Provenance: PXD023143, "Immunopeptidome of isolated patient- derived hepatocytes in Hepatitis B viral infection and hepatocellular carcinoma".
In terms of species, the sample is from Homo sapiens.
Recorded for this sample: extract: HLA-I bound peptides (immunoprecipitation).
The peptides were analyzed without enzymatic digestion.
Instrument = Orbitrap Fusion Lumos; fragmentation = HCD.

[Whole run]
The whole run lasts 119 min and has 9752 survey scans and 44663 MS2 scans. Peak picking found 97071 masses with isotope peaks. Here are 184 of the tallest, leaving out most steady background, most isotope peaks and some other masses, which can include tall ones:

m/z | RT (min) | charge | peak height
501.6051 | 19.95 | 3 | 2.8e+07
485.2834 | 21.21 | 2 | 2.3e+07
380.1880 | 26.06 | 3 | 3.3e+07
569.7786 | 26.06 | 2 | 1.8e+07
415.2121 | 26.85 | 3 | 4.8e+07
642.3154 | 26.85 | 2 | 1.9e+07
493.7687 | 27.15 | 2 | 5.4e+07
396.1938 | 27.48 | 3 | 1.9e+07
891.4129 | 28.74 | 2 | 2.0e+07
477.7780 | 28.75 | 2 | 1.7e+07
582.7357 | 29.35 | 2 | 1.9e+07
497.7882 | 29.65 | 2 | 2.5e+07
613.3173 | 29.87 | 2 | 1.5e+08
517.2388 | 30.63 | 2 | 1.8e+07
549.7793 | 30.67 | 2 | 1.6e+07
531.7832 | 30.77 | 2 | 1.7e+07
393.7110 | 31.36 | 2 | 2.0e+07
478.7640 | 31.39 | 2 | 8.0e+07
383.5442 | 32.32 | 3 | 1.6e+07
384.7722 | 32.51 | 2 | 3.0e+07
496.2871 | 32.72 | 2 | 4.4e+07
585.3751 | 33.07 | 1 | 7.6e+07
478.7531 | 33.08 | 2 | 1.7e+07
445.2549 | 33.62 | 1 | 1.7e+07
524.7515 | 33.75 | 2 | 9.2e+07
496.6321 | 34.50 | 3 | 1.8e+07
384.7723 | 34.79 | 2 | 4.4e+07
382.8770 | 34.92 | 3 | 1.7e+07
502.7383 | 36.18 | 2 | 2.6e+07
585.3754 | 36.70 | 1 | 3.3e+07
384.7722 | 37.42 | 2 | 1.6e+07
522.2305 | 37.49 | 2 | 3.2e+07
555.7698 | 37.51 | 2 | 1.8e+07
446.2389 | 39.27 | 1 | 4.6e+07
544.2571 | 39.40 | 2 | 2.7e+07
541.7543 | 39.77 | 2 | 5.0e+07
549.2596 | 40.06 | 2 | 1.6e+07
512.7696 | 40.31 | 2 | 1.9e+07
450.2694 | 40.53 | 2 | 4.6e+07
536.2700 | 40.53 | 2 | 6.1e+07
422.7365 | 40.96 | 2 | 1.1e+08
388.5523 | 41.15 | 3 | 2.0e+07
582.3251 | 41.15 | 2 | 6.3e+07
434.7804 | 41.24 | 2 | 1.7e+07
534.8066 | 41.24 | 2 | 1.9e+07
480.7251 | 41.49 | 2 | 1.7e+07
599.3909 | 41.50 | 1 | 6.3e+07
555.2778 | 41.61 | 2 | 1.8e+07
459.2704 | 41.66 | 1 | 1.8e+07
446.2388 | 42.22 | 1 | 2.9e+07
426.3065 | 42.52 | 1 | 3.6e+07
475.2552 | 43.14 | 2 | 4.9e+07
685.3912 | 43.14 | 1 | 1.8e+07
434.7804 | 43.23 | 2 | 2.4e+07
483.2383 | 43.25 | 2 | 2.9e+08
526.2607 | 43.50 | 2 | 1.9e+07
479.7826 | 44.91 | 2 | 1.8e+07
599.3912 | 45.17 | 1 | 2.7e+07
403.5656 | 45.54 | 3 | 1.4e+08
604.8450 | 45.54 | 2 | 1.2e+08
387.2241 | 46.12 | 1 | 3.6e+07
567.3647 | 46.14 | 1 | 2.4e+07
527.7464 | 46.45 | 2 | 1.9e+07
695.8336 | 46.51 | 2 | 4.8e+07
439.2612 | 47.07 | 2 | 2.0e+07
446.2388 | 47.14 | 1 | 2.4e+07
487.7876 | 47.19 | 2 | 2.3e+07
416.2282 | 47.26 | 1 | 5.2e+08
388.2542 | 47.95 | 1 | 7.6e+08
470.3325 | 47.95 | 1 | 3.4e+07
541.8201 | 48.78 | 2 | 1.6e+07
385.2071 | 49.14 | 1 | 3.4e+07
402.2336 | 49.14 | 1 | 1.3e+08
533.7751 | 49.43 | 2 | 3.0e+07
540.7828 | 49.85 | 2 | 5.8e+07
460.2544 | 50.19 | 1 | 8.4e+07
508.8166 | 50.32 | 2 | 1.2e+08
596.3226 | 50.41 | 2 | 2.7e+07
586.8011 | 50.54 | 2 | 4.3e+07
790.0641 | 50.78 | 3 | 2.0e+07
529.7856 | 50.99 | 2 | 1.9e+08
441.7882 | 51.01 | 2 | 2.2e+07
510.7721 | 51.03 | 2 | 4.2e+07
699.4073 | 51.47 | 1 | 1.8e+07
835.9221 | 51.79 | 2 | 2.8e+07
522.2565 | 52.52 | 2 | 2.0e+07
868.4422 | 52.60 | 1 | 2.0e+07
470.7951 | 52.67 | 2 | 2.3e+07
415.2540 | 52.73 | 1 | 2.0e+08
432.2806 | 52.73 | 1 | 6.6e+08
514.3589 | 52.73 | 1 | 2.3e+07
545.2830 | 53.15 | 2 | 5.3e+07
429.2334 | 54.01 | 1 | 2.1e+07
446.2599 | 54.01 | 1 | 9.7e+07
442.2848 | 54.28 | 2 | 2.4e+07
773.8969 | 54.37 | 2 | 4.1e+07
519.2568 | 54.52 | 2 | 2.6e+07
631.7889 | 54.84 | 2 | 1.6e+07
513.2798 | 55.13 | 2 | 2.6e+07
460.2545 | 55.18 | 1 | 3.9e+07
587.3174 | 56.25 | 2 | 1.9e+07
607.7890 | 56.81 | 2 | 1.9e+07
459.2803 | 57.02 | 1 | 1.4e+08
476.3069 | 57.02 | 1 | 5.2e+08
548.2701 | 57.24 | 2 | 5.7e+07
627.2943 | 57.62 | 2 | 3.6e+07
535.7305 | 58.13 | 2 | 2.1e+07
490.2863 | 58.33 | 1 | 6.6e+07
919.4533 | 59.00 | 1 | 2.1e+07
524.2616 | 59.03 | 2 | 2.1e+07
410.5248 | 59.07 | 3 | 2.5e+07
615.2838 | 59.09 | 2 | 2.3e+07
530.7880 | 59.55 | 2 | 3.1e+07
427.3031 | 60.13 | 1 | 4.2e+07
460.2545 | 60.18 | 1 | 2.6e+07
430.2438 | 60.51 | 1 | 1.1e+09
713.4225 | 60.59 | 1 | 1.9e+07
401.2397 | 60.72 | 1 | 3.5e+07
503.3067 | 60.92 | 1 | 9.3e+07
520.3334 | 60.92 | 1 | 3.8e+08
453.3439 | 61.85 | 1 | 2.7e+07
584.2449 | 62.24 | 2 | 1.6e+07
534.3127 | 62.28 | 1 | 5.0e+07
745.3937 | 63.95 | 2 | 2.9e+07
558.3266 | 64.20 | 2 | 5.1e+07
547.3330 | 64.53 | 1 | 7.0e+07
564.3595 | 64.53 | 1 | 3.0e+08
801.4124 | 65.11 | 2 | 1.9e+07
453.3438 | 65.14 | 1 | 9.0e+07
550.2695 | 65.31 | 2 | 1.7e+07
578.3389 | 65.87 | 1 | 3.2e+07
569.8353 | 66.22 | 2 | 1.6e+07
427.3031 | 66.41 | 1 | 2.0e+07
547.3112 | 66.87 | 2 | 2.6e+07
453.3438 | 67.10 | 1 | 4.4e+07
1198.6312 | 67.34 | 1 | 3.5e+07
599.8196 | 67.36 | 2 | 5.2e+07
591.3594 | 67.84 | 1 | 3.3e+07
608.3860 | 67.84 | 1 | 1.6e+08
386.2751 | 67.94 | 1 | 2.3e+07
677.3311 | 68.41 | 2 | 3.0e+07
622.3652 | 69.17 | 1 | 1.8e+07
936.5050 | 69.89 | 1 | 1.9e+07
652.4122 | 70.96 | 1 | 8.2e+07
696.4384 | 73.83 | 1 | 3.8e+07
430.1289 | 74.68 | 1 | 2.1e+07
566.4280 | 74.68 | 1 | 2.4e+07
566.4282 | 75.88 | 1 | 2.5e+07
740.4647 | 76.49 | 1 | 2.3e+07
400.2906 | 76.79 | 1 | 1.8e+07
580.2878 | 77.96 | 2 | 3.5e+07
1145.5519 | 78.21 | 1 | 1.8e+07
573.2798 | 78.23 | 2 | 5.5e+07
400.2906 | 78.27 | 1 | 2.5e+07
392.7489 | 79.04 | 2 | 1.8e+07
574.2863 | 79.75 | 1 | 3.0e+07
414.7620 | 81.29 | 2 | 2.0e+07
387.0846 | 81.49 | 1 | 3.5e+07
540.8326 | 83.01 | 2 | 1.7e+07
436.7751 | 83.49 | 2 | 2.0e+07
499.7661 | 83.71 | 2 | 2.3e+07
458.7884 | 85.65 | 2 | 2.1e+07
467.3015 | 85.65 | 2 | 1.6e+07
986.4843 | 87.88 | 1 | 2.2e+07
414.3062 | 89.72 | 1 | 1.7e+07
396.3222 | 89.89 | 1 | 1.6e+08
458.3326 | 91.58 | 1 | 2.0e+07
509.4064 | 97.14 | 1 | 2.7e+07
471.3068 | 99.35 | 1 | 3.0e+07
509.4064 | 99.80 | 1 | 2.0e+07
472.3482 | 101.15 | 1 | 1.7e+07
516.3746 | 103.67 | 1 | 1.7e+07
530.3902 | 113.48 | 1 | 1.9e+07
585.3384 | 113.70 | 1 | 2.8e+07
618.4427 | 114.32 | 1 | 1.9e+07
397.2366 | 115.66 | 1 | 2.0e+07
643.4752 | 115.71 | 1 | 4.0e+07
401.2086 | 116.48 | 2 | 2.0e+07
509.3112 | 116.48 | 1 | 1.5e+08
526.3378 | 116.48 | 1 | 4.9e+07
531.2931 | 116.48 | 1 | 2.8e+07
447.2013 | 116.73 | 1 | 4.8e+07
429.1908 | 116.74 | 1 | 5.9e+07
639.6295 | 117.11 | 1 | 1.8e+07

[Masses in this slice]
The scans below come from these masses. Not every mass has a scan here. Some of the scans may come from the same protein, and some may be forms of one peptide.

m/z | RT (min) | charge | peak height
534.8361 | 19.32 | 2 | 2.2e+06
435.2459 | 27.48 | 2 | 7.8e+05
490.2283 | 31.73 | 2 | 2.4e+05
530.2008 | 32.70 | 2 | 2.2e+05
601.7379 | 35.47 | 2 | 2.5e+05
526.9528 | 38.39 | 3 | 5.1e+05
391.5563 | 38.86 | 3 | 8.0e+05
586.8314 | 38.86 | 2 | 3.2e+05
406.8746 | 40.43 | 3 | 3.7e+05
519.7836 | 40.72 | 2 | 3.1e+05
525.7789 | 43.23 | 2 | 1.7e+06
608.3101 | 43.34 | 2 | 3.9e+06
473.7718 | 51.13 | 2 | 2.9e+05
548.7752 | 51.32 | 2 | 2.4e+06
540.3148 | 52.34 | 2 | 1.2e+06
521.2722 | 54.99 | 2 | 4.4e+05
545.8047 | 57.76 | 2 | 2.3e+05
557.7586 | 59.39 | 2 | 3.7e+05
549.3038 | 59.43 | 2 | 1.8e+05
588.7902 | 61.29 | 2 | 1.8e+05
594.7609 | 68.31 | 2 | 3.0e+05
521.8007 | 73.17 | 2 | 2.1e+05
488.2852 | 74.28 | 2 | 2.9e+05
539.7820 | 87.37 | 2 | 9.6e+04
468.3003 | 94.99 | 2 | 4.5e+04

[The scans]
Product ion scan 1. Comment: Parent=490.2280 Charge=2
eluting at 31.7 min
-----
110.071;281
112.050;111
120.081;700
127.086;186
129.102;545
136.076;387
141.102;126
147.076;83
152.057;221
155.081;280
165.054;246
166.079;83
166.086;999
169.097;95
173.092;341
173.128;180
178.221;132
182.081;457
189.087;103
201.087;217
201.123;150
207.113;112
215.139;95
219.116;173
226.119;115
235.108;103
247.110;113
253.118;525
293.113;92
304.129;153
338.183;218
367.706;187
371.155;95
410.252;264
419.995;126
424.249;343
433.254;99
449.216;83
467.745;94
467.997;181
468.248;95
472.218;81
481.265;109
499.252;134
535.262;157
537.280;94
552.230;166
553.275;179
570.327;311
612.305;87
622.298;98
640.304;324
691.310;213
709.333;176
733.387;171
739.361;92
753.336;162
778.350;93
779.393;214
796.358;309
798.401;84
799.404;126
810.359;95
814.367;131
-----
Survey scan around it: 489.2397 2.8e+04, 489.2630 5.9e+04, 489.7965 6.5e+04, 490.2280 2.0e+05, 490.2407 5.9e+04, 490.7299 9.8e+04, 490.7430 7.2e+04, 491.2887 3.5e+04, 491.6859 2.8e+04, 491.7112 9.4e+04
Peptide call: SIHSQSSSF
Probability correct: 99%
What each peak is:
  110.071 H immonium
  120.081 F immonium
  166.086 y1
  173.128 a2
  201.123 b2
  235.108 y2-H2O
  253.118 y2
  338.183 b3
  535.262 b5-H2O
  553.275 b5
  612.305 a6
  622.298 b6-H2O
  640.304 b6
  709.333 b7-H2O
  796.358 b8-H2O
  814.367 b8

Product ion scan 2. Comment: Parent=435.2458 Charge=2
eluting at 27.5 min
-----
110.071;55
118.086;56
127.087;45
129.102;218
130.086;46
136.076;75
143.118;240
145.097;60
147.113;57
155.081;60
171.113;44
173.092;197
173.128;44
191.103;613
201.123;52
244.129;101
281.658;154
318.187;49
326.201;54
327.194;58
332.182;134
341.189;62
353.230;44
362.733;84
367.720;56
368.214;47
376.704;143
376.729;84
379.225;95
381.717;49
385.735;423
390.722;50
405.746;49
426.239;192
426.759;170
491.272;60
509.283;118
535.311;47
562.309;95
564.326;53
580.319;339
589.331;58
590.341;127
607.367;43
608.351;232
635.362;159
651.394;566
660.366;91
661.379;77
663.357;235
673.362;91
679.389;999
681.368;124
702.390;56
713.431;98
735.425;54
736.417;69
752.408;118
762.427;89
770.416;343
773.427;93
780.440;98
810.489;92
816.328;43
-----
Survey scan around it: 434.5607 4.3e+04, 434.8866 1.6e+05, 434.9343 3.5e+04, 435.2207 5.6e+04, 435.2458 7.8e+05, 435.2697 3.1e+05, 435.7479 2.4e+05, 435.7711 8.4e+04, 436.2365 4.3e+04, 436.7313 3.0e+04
Peptide call: VPRGPTATA
Probability correct: 99%
What each peak is:
  127.087 internal-GP-CO
  155.081 internal-GP
  173.092 y2-H2O
  191.103 y2
  244.129 y3-H2O
  353.230 b3
  376.704 y8-H2O^2
  381.717 b8-H2O^2
  390.722 b8^2
  426.239 p-H2O^2
  509.283 internal-PRGPT
  580.319 internal-PRGPTA
  590.341 b6-H2O
  608.351 b6
  651.394 a7
  661.379 b7-H2O
  673.362 y7
  679.389 b7
  752.408 y8-H2O
  762.427 b8-H2O
  770.416 y8
  780.440 b8

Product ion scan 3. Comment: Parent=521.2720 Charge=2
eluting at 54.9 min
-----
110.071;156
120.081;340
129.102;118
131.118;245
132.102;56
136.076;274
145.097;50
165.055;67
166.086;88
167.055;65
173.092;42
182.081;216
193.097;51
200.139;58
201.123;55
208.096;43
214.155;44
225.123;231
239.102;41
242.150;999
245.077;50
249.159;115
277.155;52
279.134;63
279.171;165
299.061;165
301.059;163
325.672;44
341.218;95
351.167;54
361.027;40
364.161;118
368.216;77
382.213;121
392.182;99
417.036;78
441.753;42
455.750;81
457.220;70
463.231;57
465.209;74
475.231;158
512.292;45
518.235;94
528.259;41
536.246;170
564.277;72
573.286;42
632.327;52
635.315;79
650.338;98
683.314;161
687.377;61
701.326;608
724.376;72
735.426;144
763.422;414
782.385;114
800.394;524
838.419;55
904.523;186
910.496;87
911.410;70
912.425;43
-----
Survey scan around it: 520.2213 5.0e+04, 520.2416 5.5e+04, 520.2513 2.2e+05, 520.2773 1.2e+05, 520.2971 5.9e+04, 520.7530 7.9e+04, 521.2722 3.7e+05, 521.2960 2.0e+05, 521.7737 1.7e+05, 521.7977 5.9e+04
Peptide call: LQVPEHTAF
Probability correct: 98%
What each peak is:
  110.071 H immonium
  120.081 F immonium
  145.097 internal-TA-CO
  166.086 y1
  173.092 internal-TA
  214.155 a2
  225.123 b2-NH3
  242.150 b2
  341.218 b3
  351.167 y6^2
  364.161 internal-PEH
  457.220 y4-H2O
  463.231 internal-VPEH
  465.209 internal-PEHT
  475.231 y4
  536.246 internal-PEHTA
  683.314 y6-H2O
  701.326 y6
  782.385 y7-H2O
  800.394 y7

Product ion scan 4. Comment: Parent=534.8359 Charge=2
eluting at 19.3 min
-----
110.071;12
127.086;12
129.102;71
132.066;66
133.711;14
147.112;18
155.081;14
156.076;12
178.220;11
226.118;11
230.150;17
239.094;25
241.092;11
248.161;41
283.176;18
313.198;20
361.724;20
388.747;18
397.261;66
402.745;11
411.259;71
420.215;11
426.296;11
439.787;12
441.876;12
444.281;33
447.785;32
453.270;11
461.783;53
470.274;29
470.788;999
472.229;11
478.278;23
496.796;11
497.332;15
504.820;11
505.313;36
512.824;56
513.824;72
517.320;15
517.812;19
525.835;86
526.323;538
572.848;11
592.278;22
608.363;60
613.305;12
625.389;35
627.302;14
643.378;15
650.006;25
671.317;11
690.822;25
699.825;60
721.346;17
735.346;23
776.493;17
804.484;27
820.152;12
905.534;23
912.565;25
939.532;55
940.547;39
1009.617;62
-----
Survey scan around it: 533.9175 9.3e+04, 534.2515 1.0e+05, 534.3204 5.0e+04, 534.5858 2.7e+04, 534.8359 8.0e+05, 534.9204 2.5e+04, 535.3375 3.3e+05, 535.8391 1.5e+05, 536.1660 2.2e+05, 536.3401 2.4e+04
Peptide call: RLRAQPVTK
Probability correct: 99%
What each peak is:
  129.102 y1-H2O
  147.112 y1
  230.150 y2-H2O
  248.161 y2
  313.198 b5^2
  361.724 b6^2
  402.745 b7-NH3^2
  411.259 b7^2
  426.296 b3
  444.281 y4
  453.270 b8-NH3^2
  461.783 b8^2
  497.332 b4
  525.835 p-H2O^2
  526.323 p-NH3^2
  608.363 b5-NH3
  625.389 b5
  643.378 y6
  804.484 b7-NH3
  905.534 b8-NH3
  912.565 y8

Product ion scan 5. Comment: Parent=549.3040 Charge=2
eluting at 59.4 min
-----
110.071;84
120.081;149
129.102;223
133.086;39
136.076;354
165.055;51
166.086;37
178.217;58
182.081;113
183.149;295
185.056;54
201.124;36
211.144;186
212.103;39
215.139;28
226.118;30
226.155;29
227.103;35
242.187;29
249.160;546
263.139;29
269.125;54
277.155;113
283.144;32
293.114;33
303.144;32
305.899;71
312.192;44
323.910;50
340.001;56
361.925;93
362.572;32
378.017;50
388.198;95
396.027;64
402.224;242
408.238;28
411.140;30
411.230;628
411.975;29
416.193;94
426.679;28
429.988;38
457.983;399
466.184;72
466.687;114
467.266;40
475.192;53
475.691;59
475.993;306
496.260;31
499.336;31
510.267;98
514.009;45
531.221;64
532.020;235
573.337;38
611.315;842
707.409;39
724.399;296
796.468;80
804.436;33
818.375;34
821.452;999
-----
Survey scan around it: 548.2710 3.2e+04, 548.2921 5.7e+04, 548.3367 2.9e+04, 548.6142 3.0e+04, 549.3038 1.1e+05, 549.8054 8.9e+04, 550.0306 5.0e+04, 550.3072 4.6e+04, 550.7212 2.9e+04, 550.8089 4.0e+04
Peptide call: YLPLTTARY
Probability correct: 95%
What each peak is:
  136.076 Y immonium
  182.081 y1
  183.149 internal-LP-CO
  211.144 internal-LP
  215.139 internal-LT
  249.160 a2
  277.155 b2
  312.192 internal-PLT
  402.224 y7-H2O^2
  411.230 y7^2
  510.267 y4
  611.315 y5
  724.399 y6
  821.452 y7

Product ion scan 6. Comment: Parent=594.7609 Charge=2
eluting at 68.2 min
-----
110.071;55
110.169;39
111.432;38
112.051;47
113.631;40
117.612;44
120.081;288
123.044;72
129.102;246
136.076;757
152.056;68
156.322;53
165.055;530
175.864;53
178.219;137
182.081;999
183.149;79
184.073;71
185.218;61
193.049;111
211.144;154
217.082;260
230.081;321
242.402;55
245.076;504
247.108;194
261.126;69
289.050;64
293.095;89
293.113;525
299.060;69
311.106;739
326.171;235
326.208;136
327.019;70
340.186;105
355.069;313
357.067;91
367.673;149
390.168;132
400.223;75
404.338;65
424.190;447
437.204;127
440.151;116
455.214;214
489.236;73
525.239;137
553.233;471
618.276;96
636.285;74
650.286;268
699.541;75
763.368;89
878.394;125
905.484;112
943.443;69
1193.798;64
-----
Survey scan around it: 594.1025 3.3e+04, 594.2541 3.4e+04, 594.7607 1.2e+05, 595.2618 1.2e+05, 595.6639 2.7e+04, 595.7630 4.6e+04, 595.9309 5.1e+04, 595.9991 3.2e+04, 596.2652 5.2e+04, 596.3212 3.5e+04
Peptide call: YM(ox)IEPIDEY
Probability correct: 99%
What each peak is:
  136.076 Y immonium
  182.081 y1
  183.149 internal-PI-CO
  211.144 internal-PI
  217.082 internal-DE-CO
  245.076 internal-DE
  247.108 b2-CH4SO
  261.126 internal-M(ox)I
  293.095 b2-H2O
  293.113 y2-H2O
  311.106 b2
  326.171 internal-PID
  340.186 internal-IEP
  390.168 internal-M(ox)IE
  424.190 b3
  455.214 internal-EPID
  489.236 b4-CH4SO
  525.239 a4
  553.233 b4
  618.276 y5-H2O
  636.285 y5
  650.286 b5
  763.368 b6
  878.394 b7
  943.443 b8-CH4SO

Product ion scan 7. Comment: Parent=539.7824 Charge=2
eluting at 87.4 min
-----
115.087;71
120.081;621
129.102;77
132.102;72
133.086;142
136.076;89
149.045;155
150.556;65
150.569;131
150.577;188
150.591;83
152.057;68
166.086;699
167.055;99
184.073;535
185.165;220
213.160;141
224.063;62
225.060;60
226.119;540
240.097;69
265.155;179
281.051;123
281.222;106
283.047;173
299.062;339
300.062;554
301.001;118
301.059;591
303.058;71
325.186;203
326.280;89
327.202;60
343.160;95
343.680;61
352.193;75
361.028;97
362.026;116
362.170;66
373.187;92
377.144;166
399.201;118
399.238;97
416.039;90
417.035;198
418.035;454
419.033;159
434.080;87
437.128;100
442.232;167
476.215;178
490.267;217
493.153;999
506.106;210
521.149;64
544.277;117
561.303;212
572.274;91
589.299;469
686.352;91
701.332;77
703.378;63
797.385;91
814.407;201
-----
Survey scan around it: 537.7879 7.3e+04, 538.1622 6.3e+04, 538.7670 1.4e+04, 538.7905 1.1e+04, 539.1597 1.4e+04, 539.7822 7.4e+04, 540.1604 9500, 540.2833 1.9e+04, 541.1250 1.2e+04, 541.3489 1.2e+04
Peptide call: VLNDFPQVF
Probability correct: 99%
What each peak is:
  120.081 F immonium
  166.086 y1
  185.165 a2
  213.160 b2
  265.155 y2
  325.186 internal-PQV
  327.202 b3
  343.160 internal-LND
  373.187 internal-FPQ
  377.144 internal-NDF
  442.232 b4
  490.267 y4
  561.303 a5
  572.274 b5-NH3
  589.299 b5
  686.352 b6
  797.385 b7-NH3
  814.407 b7

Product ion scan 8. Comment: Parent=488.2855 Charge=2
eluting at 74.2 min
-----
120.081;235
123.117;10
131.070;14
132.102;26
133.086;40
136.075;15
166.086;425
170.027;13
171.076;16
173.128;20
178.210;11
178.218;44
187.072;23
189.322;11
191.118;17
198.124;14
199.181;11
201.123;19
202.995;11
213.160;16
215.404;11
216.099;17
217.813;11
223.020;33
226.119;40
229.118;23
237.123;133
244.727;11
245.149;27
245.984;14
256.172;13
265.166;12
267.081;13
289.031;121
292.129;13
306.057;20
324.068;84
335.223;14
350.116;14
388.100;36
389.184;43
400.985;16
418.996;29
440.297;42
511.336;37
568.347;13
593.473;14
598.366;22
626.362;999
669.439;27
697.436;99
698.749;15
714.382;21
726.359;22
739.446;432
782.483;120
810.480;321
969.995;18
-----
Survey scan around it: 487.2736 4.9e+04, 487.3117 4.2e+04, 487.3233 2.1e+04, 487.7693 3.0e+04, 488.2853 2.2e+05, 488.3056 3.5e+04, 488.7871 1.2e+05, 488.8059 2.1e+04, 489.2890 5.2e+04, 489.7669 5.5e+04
Peptide call: RVALADIAF
Probability correct: 99%
What each peak is:
  120.081 F immonium
  166.086 y1
  187.072 internal-AD
  201.123 internal-DI-CO
  229.118 internal-DI
  237.123 y2
  440.297 b4
  511.336 b5
  598.366 a6
  626.362 b6
  739.446 b7
  782.483 a8
  810.480 b8

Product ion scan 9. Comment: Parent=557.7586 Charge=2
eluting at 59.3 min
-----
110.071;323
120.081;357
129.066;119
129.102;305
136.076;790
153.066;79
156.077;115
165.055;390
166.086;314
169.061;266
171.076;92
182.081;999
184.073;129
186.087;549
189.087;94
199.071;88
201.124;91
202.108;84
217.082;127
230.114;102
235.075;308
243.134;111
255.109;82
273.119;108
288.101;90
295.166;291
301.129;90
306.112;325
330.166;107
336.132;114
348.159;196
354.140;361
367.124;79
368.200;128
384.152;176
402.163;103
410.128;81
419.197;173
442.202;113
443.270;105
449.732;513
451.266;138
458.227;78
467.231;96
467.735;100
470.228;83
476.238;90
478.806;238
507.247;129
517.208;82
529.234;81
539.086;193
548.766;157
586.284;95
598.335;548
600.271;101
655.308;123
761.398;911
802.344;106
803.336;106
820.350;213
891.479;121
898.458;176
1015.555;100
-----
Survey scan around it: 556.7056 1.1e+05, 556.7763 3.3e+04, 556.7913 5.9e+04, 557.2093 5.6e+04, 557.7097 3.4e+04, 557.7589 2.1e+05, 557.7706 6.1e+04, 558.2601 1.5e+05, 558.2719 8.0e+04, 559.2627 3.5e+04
Peptide call: GQSEIASM(ox)LY
Probability correct: 99%
What each peak is:
  136.076 Y immonium
  169.061 b2-NH3
  182.081 y1
  186.087 b2
  255.109 b3-H2O
  273.119 b3
  288.101 internal-ASM(ox)-H2O
  295.166 y2
  306.112 internal-ASM(ox)
  330.166 internal-SEI
  348.159 internal-SM(ox)L
  384.152 b4-H2O
  402.163 b4
  419.197 internal-IASM(ox)
  442.202 y3
  458.227 internal-QSEI
  529.234 y4
  586.284 b6
  600.271 y5
  655.308 b7-H2O
  802.344 b8-H2O
  820.350 b8

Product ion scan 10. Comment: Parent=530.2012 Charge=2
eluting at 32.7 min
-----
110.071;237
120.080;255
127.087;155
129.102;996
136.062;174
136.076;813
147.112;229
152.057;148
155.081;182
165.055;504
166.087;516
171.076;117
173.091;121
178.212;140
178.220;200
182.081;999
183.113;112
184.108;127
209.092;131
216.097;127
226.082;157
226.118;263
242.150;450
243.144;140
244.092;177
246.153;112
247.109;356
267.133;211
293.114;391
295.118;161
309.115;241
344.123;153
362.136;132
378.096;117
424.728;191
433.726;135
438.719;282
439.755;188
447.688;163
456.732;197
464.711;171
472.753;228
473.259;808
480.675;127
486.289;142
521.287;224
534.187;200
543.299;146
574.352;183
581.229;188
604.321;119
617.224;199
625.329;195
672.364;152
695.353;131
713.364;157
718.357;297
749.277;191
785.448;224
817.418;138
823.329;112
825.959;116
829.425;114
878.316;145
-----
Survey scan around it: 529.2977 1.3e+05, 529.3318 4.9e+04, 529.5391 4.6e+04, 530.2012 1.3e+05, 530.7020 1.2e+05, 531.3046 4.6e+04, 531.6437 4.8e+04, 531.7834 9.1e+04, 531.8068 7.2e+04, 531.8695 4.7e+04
Peptide call: VM(ox)DDGTNEY
Probability correct: 99%
What each peak is:
  136.076 Y immonium
  182.081 y1
  183.113 b2-CH4SO
  247.109 b2
  293.114 y2-H2O
  344.123 b3-H2O
  362.136 b3
  378.096 internal-M(ox)DD
  534.187 b5
  617.224 b6-H2O
  749.277 b7
  878.316 b8

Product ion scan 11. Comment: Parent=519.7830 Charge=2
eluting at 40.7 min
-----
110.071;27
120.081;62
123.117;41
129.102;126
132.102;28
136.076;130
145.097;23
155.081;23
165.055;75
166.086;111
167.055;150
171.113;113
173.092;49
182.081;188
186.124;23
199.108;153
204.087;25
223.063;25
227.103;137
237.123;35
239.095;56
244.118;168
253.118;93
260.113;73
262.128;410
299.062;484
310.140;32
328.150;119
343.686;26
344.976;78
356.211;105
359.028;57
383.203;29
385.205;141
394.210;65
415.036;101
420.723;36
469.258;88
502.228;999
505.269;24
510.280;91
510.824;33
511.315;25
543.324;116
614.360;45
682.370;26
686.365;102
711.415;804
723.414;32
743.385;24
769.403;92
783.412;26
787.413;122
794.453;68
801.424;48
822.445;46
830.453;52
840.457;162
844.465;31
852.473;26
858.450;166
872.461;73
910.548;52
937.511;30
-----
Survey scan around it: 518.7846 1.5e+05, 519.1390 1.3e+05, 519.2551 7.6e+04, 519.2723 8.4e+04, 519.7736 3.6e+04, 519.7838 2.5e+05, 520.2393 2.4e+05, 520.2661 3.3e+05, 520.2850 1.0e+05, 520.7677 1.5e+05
Peptide call: TPEPAPRASL
Probability correct: 99%
What each peak is:
  132.102 y1
  171.113 a2
  199.108 b2
  310.140 b3-H2O
  328.150 b3
  356.211 y7^2
  469.258 y9^2
  543.324 y5
  614.360 y6
  711.415 y7
  822.445 y8-H2O
  840.457 y8
  937.511 y9

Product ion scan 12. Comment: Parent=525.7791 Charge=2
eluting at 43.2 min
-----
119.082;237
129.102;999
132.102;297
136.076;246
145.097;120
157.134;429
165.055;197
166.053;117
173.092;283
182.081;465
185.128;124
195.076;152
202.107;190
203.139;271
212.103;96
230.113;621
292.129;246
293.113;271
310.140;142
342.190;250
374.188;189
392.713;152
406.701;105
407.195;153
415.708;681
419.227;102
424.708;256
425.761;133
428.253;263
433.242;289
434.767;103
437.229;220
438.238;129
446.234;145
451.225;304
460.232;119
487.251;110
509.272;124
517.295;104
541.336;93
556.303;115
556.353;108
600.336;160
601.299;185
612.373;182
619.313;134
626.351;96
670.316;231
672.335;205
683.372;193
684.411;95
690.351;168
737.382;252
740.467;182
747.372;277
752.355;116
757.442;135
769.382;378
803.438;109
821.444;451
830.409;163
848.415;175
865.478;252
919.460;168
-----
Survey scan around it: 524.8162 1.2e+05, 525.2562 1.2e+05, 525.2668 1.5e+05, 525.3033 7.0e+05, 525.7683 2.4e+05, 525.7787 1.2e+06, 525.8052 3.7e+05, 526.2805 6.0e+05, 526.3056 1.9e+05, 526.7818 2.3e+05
Peptide call: TQKELM(ox)TAL
Probability correct: 99%
What each peak is:
  132.102 y1
  203.139 y2
  212.103 b2-H2O
  230.113 b2
  374.188 b6^2
  415.708 b7-H2O^2
  451.225 y4
  460.232 b8^2
  487.251 b4
  600.336 b5
  683.372 b6-CH4SO
  747.372 b6
  757.442 y7-CH4SO
  803.438 y7-H2O
  821.444 y7
  830.409 b7-H2O
  848.415 b7
  919.460 b8
Likely interfering peptide: ALKDLAKQY (2+, m/z 525.30): y1 182.081, b2 185.128, y2 310.140, b4 428.253, y3 438.238, y4 509.272, b5 541.336, b6 612.373, y6 737.382, b7 740.467, y7 865.478

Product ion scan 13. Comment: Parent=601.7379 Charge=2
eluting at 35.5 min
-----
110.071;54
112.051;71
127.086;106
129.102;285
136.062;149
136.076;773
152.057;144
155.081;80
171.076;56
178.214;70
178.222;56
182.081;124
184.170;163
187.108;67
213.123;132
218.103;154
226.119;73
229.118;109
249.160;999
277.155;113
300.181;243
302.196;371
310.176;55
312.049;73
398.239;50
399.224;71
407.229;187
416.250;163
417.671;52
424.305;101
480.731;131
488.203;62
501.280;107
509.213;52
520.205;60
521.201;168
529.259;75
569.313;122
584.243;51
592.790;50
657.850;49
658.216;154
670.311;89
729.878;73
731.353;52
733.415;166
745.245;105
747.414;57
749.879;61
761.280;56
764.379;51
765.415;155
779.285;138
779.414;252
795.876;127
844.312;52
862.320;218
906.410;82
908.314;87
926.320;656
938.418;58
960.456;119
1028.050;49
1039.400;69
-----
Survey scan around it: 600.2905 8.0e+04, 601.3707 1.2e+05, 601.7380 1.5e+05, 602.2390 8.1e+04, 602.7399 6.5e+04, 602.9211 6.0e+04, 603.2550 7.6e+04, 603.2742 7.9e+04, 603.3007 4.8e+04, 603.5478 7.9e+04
Peptide call: YIM(ox)EEHDSY
Probability correct: 99%
What each peak is:
  110.071 H immonium
  136.076 Y immonium
  182.081 y1
  249.160 a2
  277.155 b2
  488.203 y8-CH4SO^2
  520.205 y8^2
  521.201 y4
  761.280 y6-H2O
  779.285 y6
  862.320 y7-CH4SO
  908.314 y7-H2O
  926.320 y7
  1039.400 y8

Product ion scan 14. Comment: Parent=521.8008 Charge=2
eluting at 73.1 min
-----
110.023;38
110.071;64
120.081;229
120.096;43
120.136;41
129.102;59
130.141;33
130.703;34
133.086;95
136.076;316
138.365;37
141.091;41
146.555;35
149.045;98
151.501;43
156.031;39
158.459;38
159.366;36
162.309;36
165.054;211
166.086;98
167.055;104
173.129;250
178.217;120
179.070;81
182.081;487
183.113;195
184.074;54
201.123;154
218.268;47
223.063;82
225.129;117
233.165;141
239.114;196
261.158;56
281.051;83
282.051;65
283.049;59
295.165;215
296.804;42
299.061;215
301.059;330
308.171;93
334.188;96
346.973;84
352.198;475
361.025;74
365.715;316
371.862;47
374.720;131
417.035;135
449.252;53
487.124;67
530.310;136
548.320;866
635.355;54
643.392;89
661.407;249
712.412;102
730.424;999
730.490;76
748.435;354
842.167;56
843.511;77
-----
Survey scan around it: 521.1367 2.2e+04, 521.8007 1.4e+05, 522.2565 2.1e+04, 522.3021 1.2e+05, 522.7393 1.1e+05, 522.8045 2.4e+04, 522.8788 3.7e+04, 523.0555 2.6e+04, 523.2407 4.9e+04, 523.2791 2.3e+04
Peptide call: HTIPVISLY
Probability correct: 99%
What each peak is:
  110.071 H immonium
  136.076 Y immonium
  173.129 internal-IS-CO
  182.081 y1
  183.113 internal-IS-H2O
  201.123 internal-IS
  225.129 b4^2
  239.114 b2
  295.165 y2
  334.188 b3-H2O
  352.198 b3
  365.715 b7-H2O^2
  374.720 b7^2
  449.252 b4
  530.310 b5-H2O
  548.320 b5
  643.392 b6-H2O
  661.407 b6
  730.424 b7-H2O
  748.435 b7
  843.511 b8-H2O

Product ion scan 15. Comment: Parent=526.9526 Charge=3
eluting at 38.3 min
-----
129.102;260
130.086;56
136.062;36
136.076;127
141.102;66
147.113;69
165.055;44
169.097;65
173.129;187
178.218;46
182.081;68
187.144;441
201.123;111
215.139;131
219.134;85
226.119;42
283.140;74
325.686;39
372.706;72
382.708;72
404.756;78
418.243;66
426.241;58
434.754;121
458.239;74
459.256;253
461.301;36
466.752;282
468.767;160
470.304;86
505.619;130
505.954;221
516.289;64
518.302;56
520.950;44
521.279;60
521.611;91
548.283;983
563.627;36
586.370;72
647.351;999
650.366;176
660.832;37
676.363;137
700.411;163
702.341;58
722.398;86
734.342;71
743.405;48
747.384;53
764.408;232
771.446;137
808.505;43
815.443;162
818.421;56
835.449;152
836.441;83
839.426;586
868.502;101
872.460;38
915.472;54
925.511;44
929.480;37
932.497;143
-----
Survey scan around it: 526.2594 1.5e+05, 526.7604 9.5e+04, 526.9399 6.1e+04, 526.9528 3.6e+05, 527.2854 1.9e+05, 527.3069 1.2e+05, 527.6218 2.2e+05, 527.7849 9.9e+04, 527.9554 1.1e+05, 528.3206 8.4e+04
Peptide call: RLYDVPANSM(ox)RLK
Probability correct: 99%
What each peak is:
  129.102 y1-H2O
  130.086 y1-NH3
  136.076 Y immonium
  141.102 internal-PA-CO
  147.113 y1
  169.097 internal-PA
  283.140 internal-PAN
  325.686 y5^2
  372.706 b6^2
  382.708 y6^2
  434.754 y8-CH4SO^2
  458.239 y8-NH3^2
  466.752 y8^2
  505.619 p-CH4SO^3
  505.954 p-CH4SO^3 13C
  516.289 y9^2
  520.950 p-H2O^3
  521.279 p-NH3^3
  521.611 p-NH3^3 13C
  548.283 b4
  586.370 y5-CH4SO
  647.351 b5
  650.366 y5
  700.411 y6-CH4SO
  747.384 y6-NH3
  764.408 y6
  771.446 y7-CH4SO
  815.443 b7
  818.421 y7-NH3
  835.449 y7
  868.502 y8-CH4SO
  915.472 y8-NH3
  929.480 b8
  932.497 y8

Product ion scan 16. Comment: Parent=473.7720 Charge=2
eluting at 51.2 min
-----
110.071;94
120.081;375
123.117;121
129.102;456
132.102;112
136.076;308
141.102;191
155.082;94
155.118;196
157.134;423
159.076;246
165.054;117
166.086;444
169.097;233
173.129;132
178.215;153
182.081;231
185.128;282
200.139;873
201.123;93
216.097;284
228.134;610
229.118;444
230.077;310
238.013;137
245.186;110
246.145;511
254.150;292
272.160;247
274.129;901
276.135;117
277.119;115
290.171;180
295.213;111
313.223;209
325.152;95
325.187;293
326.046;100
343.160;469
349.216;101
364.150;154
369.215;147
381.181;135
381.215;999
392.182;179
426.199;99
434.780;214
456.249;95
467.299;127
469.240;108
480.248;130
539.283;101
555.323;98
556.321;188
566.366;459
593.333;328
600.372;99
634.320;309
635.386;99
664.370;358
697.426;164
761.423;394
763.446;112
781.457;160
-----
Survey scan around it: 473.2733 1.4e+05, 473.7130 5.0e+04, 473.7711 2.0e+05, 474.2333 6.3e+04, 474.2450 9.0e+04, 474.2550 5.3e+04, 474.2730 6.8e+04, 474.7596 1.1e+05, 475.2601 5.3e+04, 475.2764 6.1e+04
Peptide call: KLAPGVSQF
Probability correct: 99%
What each peak is:
  120.081 F immonium
  166.086 y1
  276.135 y2-H2O
  277.119 y2-NH3
  295.213 b3-H2O
  313.223 b3
  364.150 y3-NH3
  381.181 y3
  467.299 b5
  480.248 y4
  566.366 b6
  634.320 y6
  635.386 b7-H2O
  763.446 b8-H2O
  781.457 b8

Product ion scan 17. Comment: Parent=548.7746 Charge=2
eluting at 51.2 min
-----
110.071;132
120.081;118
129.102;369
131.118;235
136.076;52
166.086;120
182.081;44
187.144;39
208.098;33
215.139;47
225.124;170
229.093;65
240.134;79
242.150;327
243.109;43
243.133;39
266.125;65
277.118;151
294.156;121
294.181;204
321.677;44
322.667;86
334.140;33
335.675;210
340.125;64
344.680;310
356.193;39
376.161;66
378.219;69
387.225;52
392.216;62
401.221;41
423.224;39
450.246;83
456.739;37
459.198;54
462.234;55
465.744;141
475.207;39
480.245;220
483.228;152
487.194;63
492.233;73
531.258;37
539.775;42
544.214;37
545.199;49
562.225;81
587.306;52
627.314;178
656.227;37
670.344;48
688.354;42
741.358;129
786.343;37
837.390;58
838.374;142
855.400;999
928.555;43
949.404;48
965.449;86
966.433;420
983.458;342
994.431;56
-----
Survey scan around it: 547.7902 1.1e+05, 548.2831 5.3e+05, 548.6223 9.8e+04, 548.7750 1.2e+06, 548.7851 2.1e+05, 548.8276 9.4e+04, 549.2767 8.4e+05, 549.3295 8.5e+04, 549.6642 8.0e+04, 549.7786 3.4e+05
Peptide call: IQNNFGEKF
Probability correct: 99%
What each peak is:
  120.081 F immonium
  166.086 y1
  225.124 b2-NH3
  229.093 internal-NN
  242.150 b2
  243.109 internal-QN
  294.181 y2
  334.140 internal-FGE
  356.193 b3
  376.161 internal-NNF
  423.224 y3
  462.234 y4-H2O
  480.245 y4
  483.228 y8-H2O^2
  492.233 y8^2
  627.314 y5
  741.358 y6
  786.343 b7-NH3
  837.390 y7-H2O
  838.374 y7-NH3
  855.400 y7
  965.449 y8-H2O
  966.433 y8-NH3
  983.458 y8

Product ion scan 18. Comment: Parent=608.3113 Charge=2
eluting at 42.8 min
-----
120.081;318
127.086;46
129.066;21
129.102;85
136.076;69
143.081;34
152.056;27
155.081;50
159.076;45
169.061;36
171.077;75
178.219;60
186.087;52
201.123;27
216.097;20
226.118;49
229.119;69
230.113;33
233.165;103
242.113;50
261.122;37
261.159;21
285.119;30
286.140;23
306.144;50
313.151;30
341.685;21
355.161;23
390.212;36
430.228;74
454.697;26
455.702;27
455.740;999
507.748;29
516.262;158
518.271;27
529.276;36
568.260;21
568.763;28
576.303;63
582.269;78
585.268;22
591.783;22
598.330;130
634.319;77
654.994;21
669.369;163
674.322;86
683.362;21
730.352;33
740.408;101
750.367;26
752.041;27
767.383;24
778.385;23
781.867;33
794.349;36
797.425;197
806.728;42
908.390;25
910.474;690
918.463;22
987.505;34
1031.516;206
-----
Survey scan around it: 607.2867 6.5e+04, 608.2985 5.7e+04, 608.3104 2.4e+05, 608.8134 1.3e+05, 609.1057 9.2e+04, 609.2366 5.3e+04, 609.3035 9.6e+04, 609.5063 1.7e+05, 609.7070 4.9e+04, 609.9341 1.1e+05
Peptide call: no confident match

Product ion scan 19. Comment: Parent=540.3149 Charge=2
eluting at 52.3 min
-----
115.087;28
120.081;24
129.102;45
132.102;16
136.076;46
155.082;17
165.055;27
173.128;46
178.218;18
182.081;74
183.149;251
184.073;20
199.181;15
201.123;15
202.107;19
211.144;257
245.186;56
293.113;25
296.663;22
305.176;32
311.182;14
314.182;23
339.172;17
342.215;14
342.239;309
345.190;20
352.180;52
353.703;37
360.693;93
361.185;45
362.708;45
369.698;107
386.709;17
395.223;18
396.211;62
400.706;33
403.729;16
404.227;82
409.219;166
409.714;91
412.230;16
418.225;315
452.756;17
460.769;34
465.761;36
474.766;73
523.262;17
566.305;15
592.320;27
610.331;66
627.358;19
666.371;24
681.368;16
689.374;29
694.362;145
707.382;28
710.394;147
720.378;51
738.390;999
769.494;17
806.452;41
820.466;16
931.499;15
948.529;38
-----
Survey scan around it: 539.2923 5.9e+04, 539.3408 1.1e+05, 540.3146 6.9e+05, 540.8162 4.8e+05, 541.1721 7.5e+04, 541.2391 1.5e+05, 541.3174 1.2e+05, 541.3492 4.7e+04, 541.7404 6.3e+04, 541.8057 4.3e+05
Peptide call: GPRTPTQPLL
Probability correct: 99%
What each peak is:
  132.102 y1
  155.082 b2
  183.149 internal-PL-CO
  211.144 internal-PL
  245.186 y2
  296.663 b6-H2O^2
  311.182 b3
  342.239 y3
  360.693 b7-H2O^2
  361.185 b7-NH3^2
  369.698 b7^2
  409.219 b8-H2O^2
  409.714 b8-NH3^2
  412.230 b4
  418.225 b8^2
  465.761 b9-H2O^2
  474.766 b9^2
  592.320 b6-H2O
  610.331 b6
  681.368 internal-PRTPTQ
  710.394 a7
  720.378 b7-H2O
  738.390 b7
  931.499 b9-NH3
  948.529 b9

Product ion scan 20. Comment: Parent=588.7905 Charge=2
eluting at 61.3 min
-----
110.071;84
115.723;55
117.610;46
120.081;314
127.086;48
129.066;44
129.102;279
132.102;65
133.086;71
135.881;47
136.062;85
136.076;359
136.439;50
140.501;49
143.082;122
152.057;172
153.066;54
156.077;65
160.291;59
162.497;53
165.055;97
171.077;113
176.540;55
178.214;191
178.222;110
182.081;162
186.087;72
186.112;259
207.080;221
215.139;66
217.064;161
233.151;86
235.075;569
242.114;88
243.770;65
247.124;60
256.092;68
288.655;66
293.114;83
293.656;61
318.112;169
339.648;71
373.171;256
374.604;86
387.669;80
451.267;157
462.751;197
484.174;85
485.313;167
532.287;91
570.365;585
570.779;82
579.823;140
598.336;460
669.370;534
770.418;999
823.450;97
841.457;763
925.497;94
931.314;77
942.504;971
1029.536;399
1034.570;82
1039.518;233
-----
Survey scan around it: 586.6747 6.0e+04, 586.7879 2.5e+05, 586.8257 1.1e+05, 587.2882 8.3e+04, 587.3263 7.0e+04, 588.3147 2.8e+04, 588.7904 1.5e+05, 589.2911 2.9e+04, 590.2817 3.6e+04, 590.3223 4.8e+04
Peptide call: M(ox)STATAFYRL
Probability correct: 99%
What each peak is:
  120.081 F immonium
  132.102 y1
  136.076 Y immonium
  171.077 b2-CH4SO
  207.080 a2
  217.064 b2-H2O
  235.075 b2
  318.112 b3-H2O
  451.267 y3
  462.751 y8-H2O^2
  598.336 y4
  669.370 y5
  770.418 y6
  823.450 y7-H2O
  841.457 y7
  942.504 y8
  1029.536 y9

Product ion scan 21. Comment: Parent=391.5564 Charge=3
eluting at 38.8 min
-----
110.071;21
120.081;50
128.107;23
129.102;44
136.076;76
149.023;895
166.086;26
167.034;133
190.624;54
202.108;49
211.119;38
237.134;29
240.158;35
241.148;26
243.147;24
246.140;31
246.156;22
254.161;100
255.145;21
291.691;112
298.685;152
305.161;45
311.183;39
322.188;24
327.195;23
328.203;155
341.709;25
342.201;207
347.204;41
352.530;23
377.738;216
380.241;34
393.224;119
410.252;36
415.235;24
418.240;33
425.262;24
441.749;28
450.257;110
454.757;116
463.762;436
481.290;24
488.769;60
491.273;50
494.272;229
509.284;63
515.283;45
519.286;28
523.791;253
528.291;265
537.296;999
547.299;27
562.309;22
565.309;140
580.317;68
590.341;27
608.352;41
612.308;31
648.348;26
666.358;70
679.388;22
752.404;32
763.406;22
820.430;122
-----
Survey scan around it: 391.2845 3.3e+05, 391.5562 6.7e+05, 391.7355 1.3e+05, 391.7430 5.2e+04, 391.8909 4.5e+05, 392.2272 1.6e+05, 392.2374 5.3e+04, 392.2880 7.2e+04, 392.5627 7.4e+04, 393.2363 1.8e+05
Compared with scan 2, this peptide measures about 303.17 Da heavier. The peaks in common include that scan's b6 and b7. Moved by the same mass: scan 2's y2 to 494.272 (y4 here).
Peptide call: VPRGPTATARF
Probability correct: 99%
What each peak is:
  120.081 F immonium
  166.086 y1
  305.161 y2-NH3
  311.183 internal-PRG
  322.188 y2
  393.224 y3
  410.252 b4
  488.769 y9^2
  494.272 y4
  509.284 internal-PRGPT
  528.291 y10-H2O^2
  537.296 y10^2
  547.299 y5-H2O
  565.309 y5
  580.317 internal-PRGPTA
  590.341 b6-H2O
  608.352 b6
  648.348 y6-H2O
  666.358 y6
  679.388 b7
  763.406 y7
  820.430 y8

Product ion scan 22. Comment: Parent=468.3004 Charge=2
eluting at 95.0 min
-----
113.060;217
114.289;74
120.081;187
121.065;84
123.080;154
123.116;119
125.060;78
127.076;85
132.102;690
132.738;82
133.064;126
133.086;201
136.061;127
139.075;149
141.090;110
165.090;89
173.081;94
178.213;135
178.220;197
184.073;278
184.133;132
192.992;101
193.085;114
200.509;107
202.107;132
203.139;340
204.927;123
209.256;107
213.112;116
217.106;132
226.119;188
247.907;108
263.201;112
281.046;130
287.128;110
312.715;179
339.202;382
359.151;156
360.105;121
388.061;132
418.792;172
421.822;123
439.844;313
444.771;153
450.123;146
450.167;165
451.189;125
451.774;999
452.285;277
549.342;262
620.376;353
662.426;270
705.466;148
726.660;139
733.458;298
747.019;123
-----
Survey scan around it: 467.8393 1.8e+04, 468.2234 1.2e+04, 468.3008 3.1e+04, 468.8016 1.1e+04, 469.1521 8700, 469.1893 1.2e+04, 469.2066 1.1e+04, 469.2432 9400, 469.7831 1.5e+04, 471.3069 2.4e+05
Peptide call: LPQLPLAAL
Probability correct: 90%
Also possible: LPAPGLALAL (prob. 5%)
More than one peptide fits the precursor and some of the fragments.
What each peak is for the first candidate:
  132.102 y1
  203.139 y2
  339.202 b3
  452.285 b4
  549.342 b5
  620.376 internal-PQLPLA
  662.426 b6
  705.466 a7
  733.458 b7

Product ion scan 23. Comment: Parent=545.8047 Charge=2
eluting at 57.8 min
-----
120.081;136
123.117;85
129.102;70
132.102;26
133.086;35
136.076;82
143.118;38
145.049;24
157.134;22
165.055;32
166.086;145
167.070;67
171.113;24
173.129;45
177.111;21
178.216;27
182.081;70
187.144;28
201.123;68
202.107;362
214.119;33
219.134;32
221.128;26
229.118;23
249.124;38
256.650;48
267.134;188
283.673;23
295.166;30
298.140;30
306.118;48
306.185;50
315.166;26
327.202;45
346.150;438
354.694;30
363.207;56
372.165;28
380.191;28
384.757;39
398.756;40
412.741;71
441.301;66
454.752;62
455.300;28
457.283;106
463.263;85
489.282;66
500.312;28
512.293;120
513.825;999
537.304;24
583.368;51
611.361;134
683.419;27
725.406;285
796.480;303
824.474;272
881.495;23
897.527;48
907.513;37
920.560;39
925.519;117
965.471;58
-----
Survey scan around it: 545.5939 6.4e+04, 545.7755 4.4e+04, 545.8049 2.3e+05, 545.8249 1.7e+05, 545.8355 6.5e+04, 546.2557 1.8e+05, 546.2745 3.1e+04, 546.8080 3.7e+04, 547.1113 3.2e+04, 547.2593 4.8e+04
Peptide call: RLNQVNVTF
Probability correct: 98%
What each peak is:
  120.081 F immonium
  166.086 y1
  249.124 y2-H2O
  256.650 b4^2
  267.134 y2
  306.185 b5^2
  315.166 internal-NVT
  354.694 b6-NH3^2
  363.207 b6^2
  412.741 b7^2
  454.752 b8-NH3^2
  463.263 b8^2
  512.293 b4
  583.368 a5
  611.361 b5
  725.406 b6
  796.480 a7
  824.474 b7
  897.527 a8
  907.513 b8-H2O
  925.519 b8

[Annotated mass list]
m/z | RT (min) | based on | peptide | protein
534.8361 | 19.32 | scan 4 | RLRAQPVTK | GIMAP8
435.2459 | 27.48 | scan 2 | VPRGPTATA | HSPB8
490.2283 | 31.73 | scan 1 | SIHSQSSSF | MON2
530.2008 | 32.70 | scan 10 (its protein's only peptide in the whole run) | VM(ox)DDGTNEY | PCNX1 (rests on one peptide)
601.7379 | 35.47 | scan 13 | YIM(ox)EEHDSY | BLTP1
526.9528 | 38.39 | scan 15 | RLYDVPANSM(ox)RLK | BUB3
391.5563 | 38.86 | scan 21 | VPRGPTATARF | HSPB8
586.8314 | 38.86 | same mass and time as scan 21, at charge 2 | VPRGPTATARF | HSPB8
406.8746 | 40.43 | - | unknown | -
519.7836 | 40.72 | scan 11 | TPEPAPRASL | TNS1
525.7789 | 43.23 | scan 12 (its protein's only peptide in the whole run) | TQKELM(ox)TAL | PER1 (rests on one peptide)
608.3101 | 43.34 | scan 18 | unknown | -
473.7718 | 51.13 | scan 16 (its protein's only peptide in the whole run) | KLAPGVSQF | SBF2 (rests on one peptide)
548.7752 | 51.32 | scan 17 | IQNNFGEKF | GIMAP8
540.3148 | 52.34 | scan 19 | GPRTPTQPLL | TNS1
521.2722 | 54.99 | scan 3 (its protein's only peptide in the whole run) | LQVPEHTAF | DCHS1 (rests on one peptide)
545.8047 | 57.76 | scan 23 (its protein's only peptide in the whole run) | RLNQVNVTF | KCNJ10 (rests on one peptide)
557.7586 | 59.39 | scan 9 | GQSEIASM(ox)LY | KANK2
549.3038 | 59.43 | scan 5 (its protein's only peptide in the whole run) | YLPLTTARY | SLC27A3 (rests on one peptide)
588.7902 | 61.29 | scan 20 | M(ox)STATAFYRL | MGST1
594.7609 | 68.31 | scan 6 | YM(ox)IEPIDEY | HSP90AA1
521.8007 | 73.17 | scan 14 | HTIPVISLY | AGXT
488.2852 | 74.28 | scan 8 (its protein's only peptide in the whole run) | RVALADIAF | MED16 (rests on one peptide)
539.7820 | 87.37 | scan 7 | VLNDFPQVF | MON2
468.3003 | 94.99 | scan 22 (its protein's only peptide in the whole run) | LPQLPLAAL | F8A1 (rests on one peptide)

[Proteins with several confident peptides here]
- Scans 1 and 7: 2 peptides of Protein MON2 homolog (MON2, Q7Z3U7). These scans cover residues 253-261 and 1557-1565 of its 1717 residues.
- Scans 2 and 21: 2 peptides of Heat shock protein beta-8 (HSPB8, Q9UJY1). These scans cover residues 69-79 of its 196 residues.
- Scans 4 and 17: 2 peptides of GTPase IMAP family member 8 (GIMAP8, Q8ND71). These scans cover residues 347-355 and 467-475 of its 665 residues.
- Scans 11 and 19: 2 peptides of Tensin-1 (TNS1, Q9HBL0). These scans cover residues 900-909 and 1206-1215 of its 1839 residues.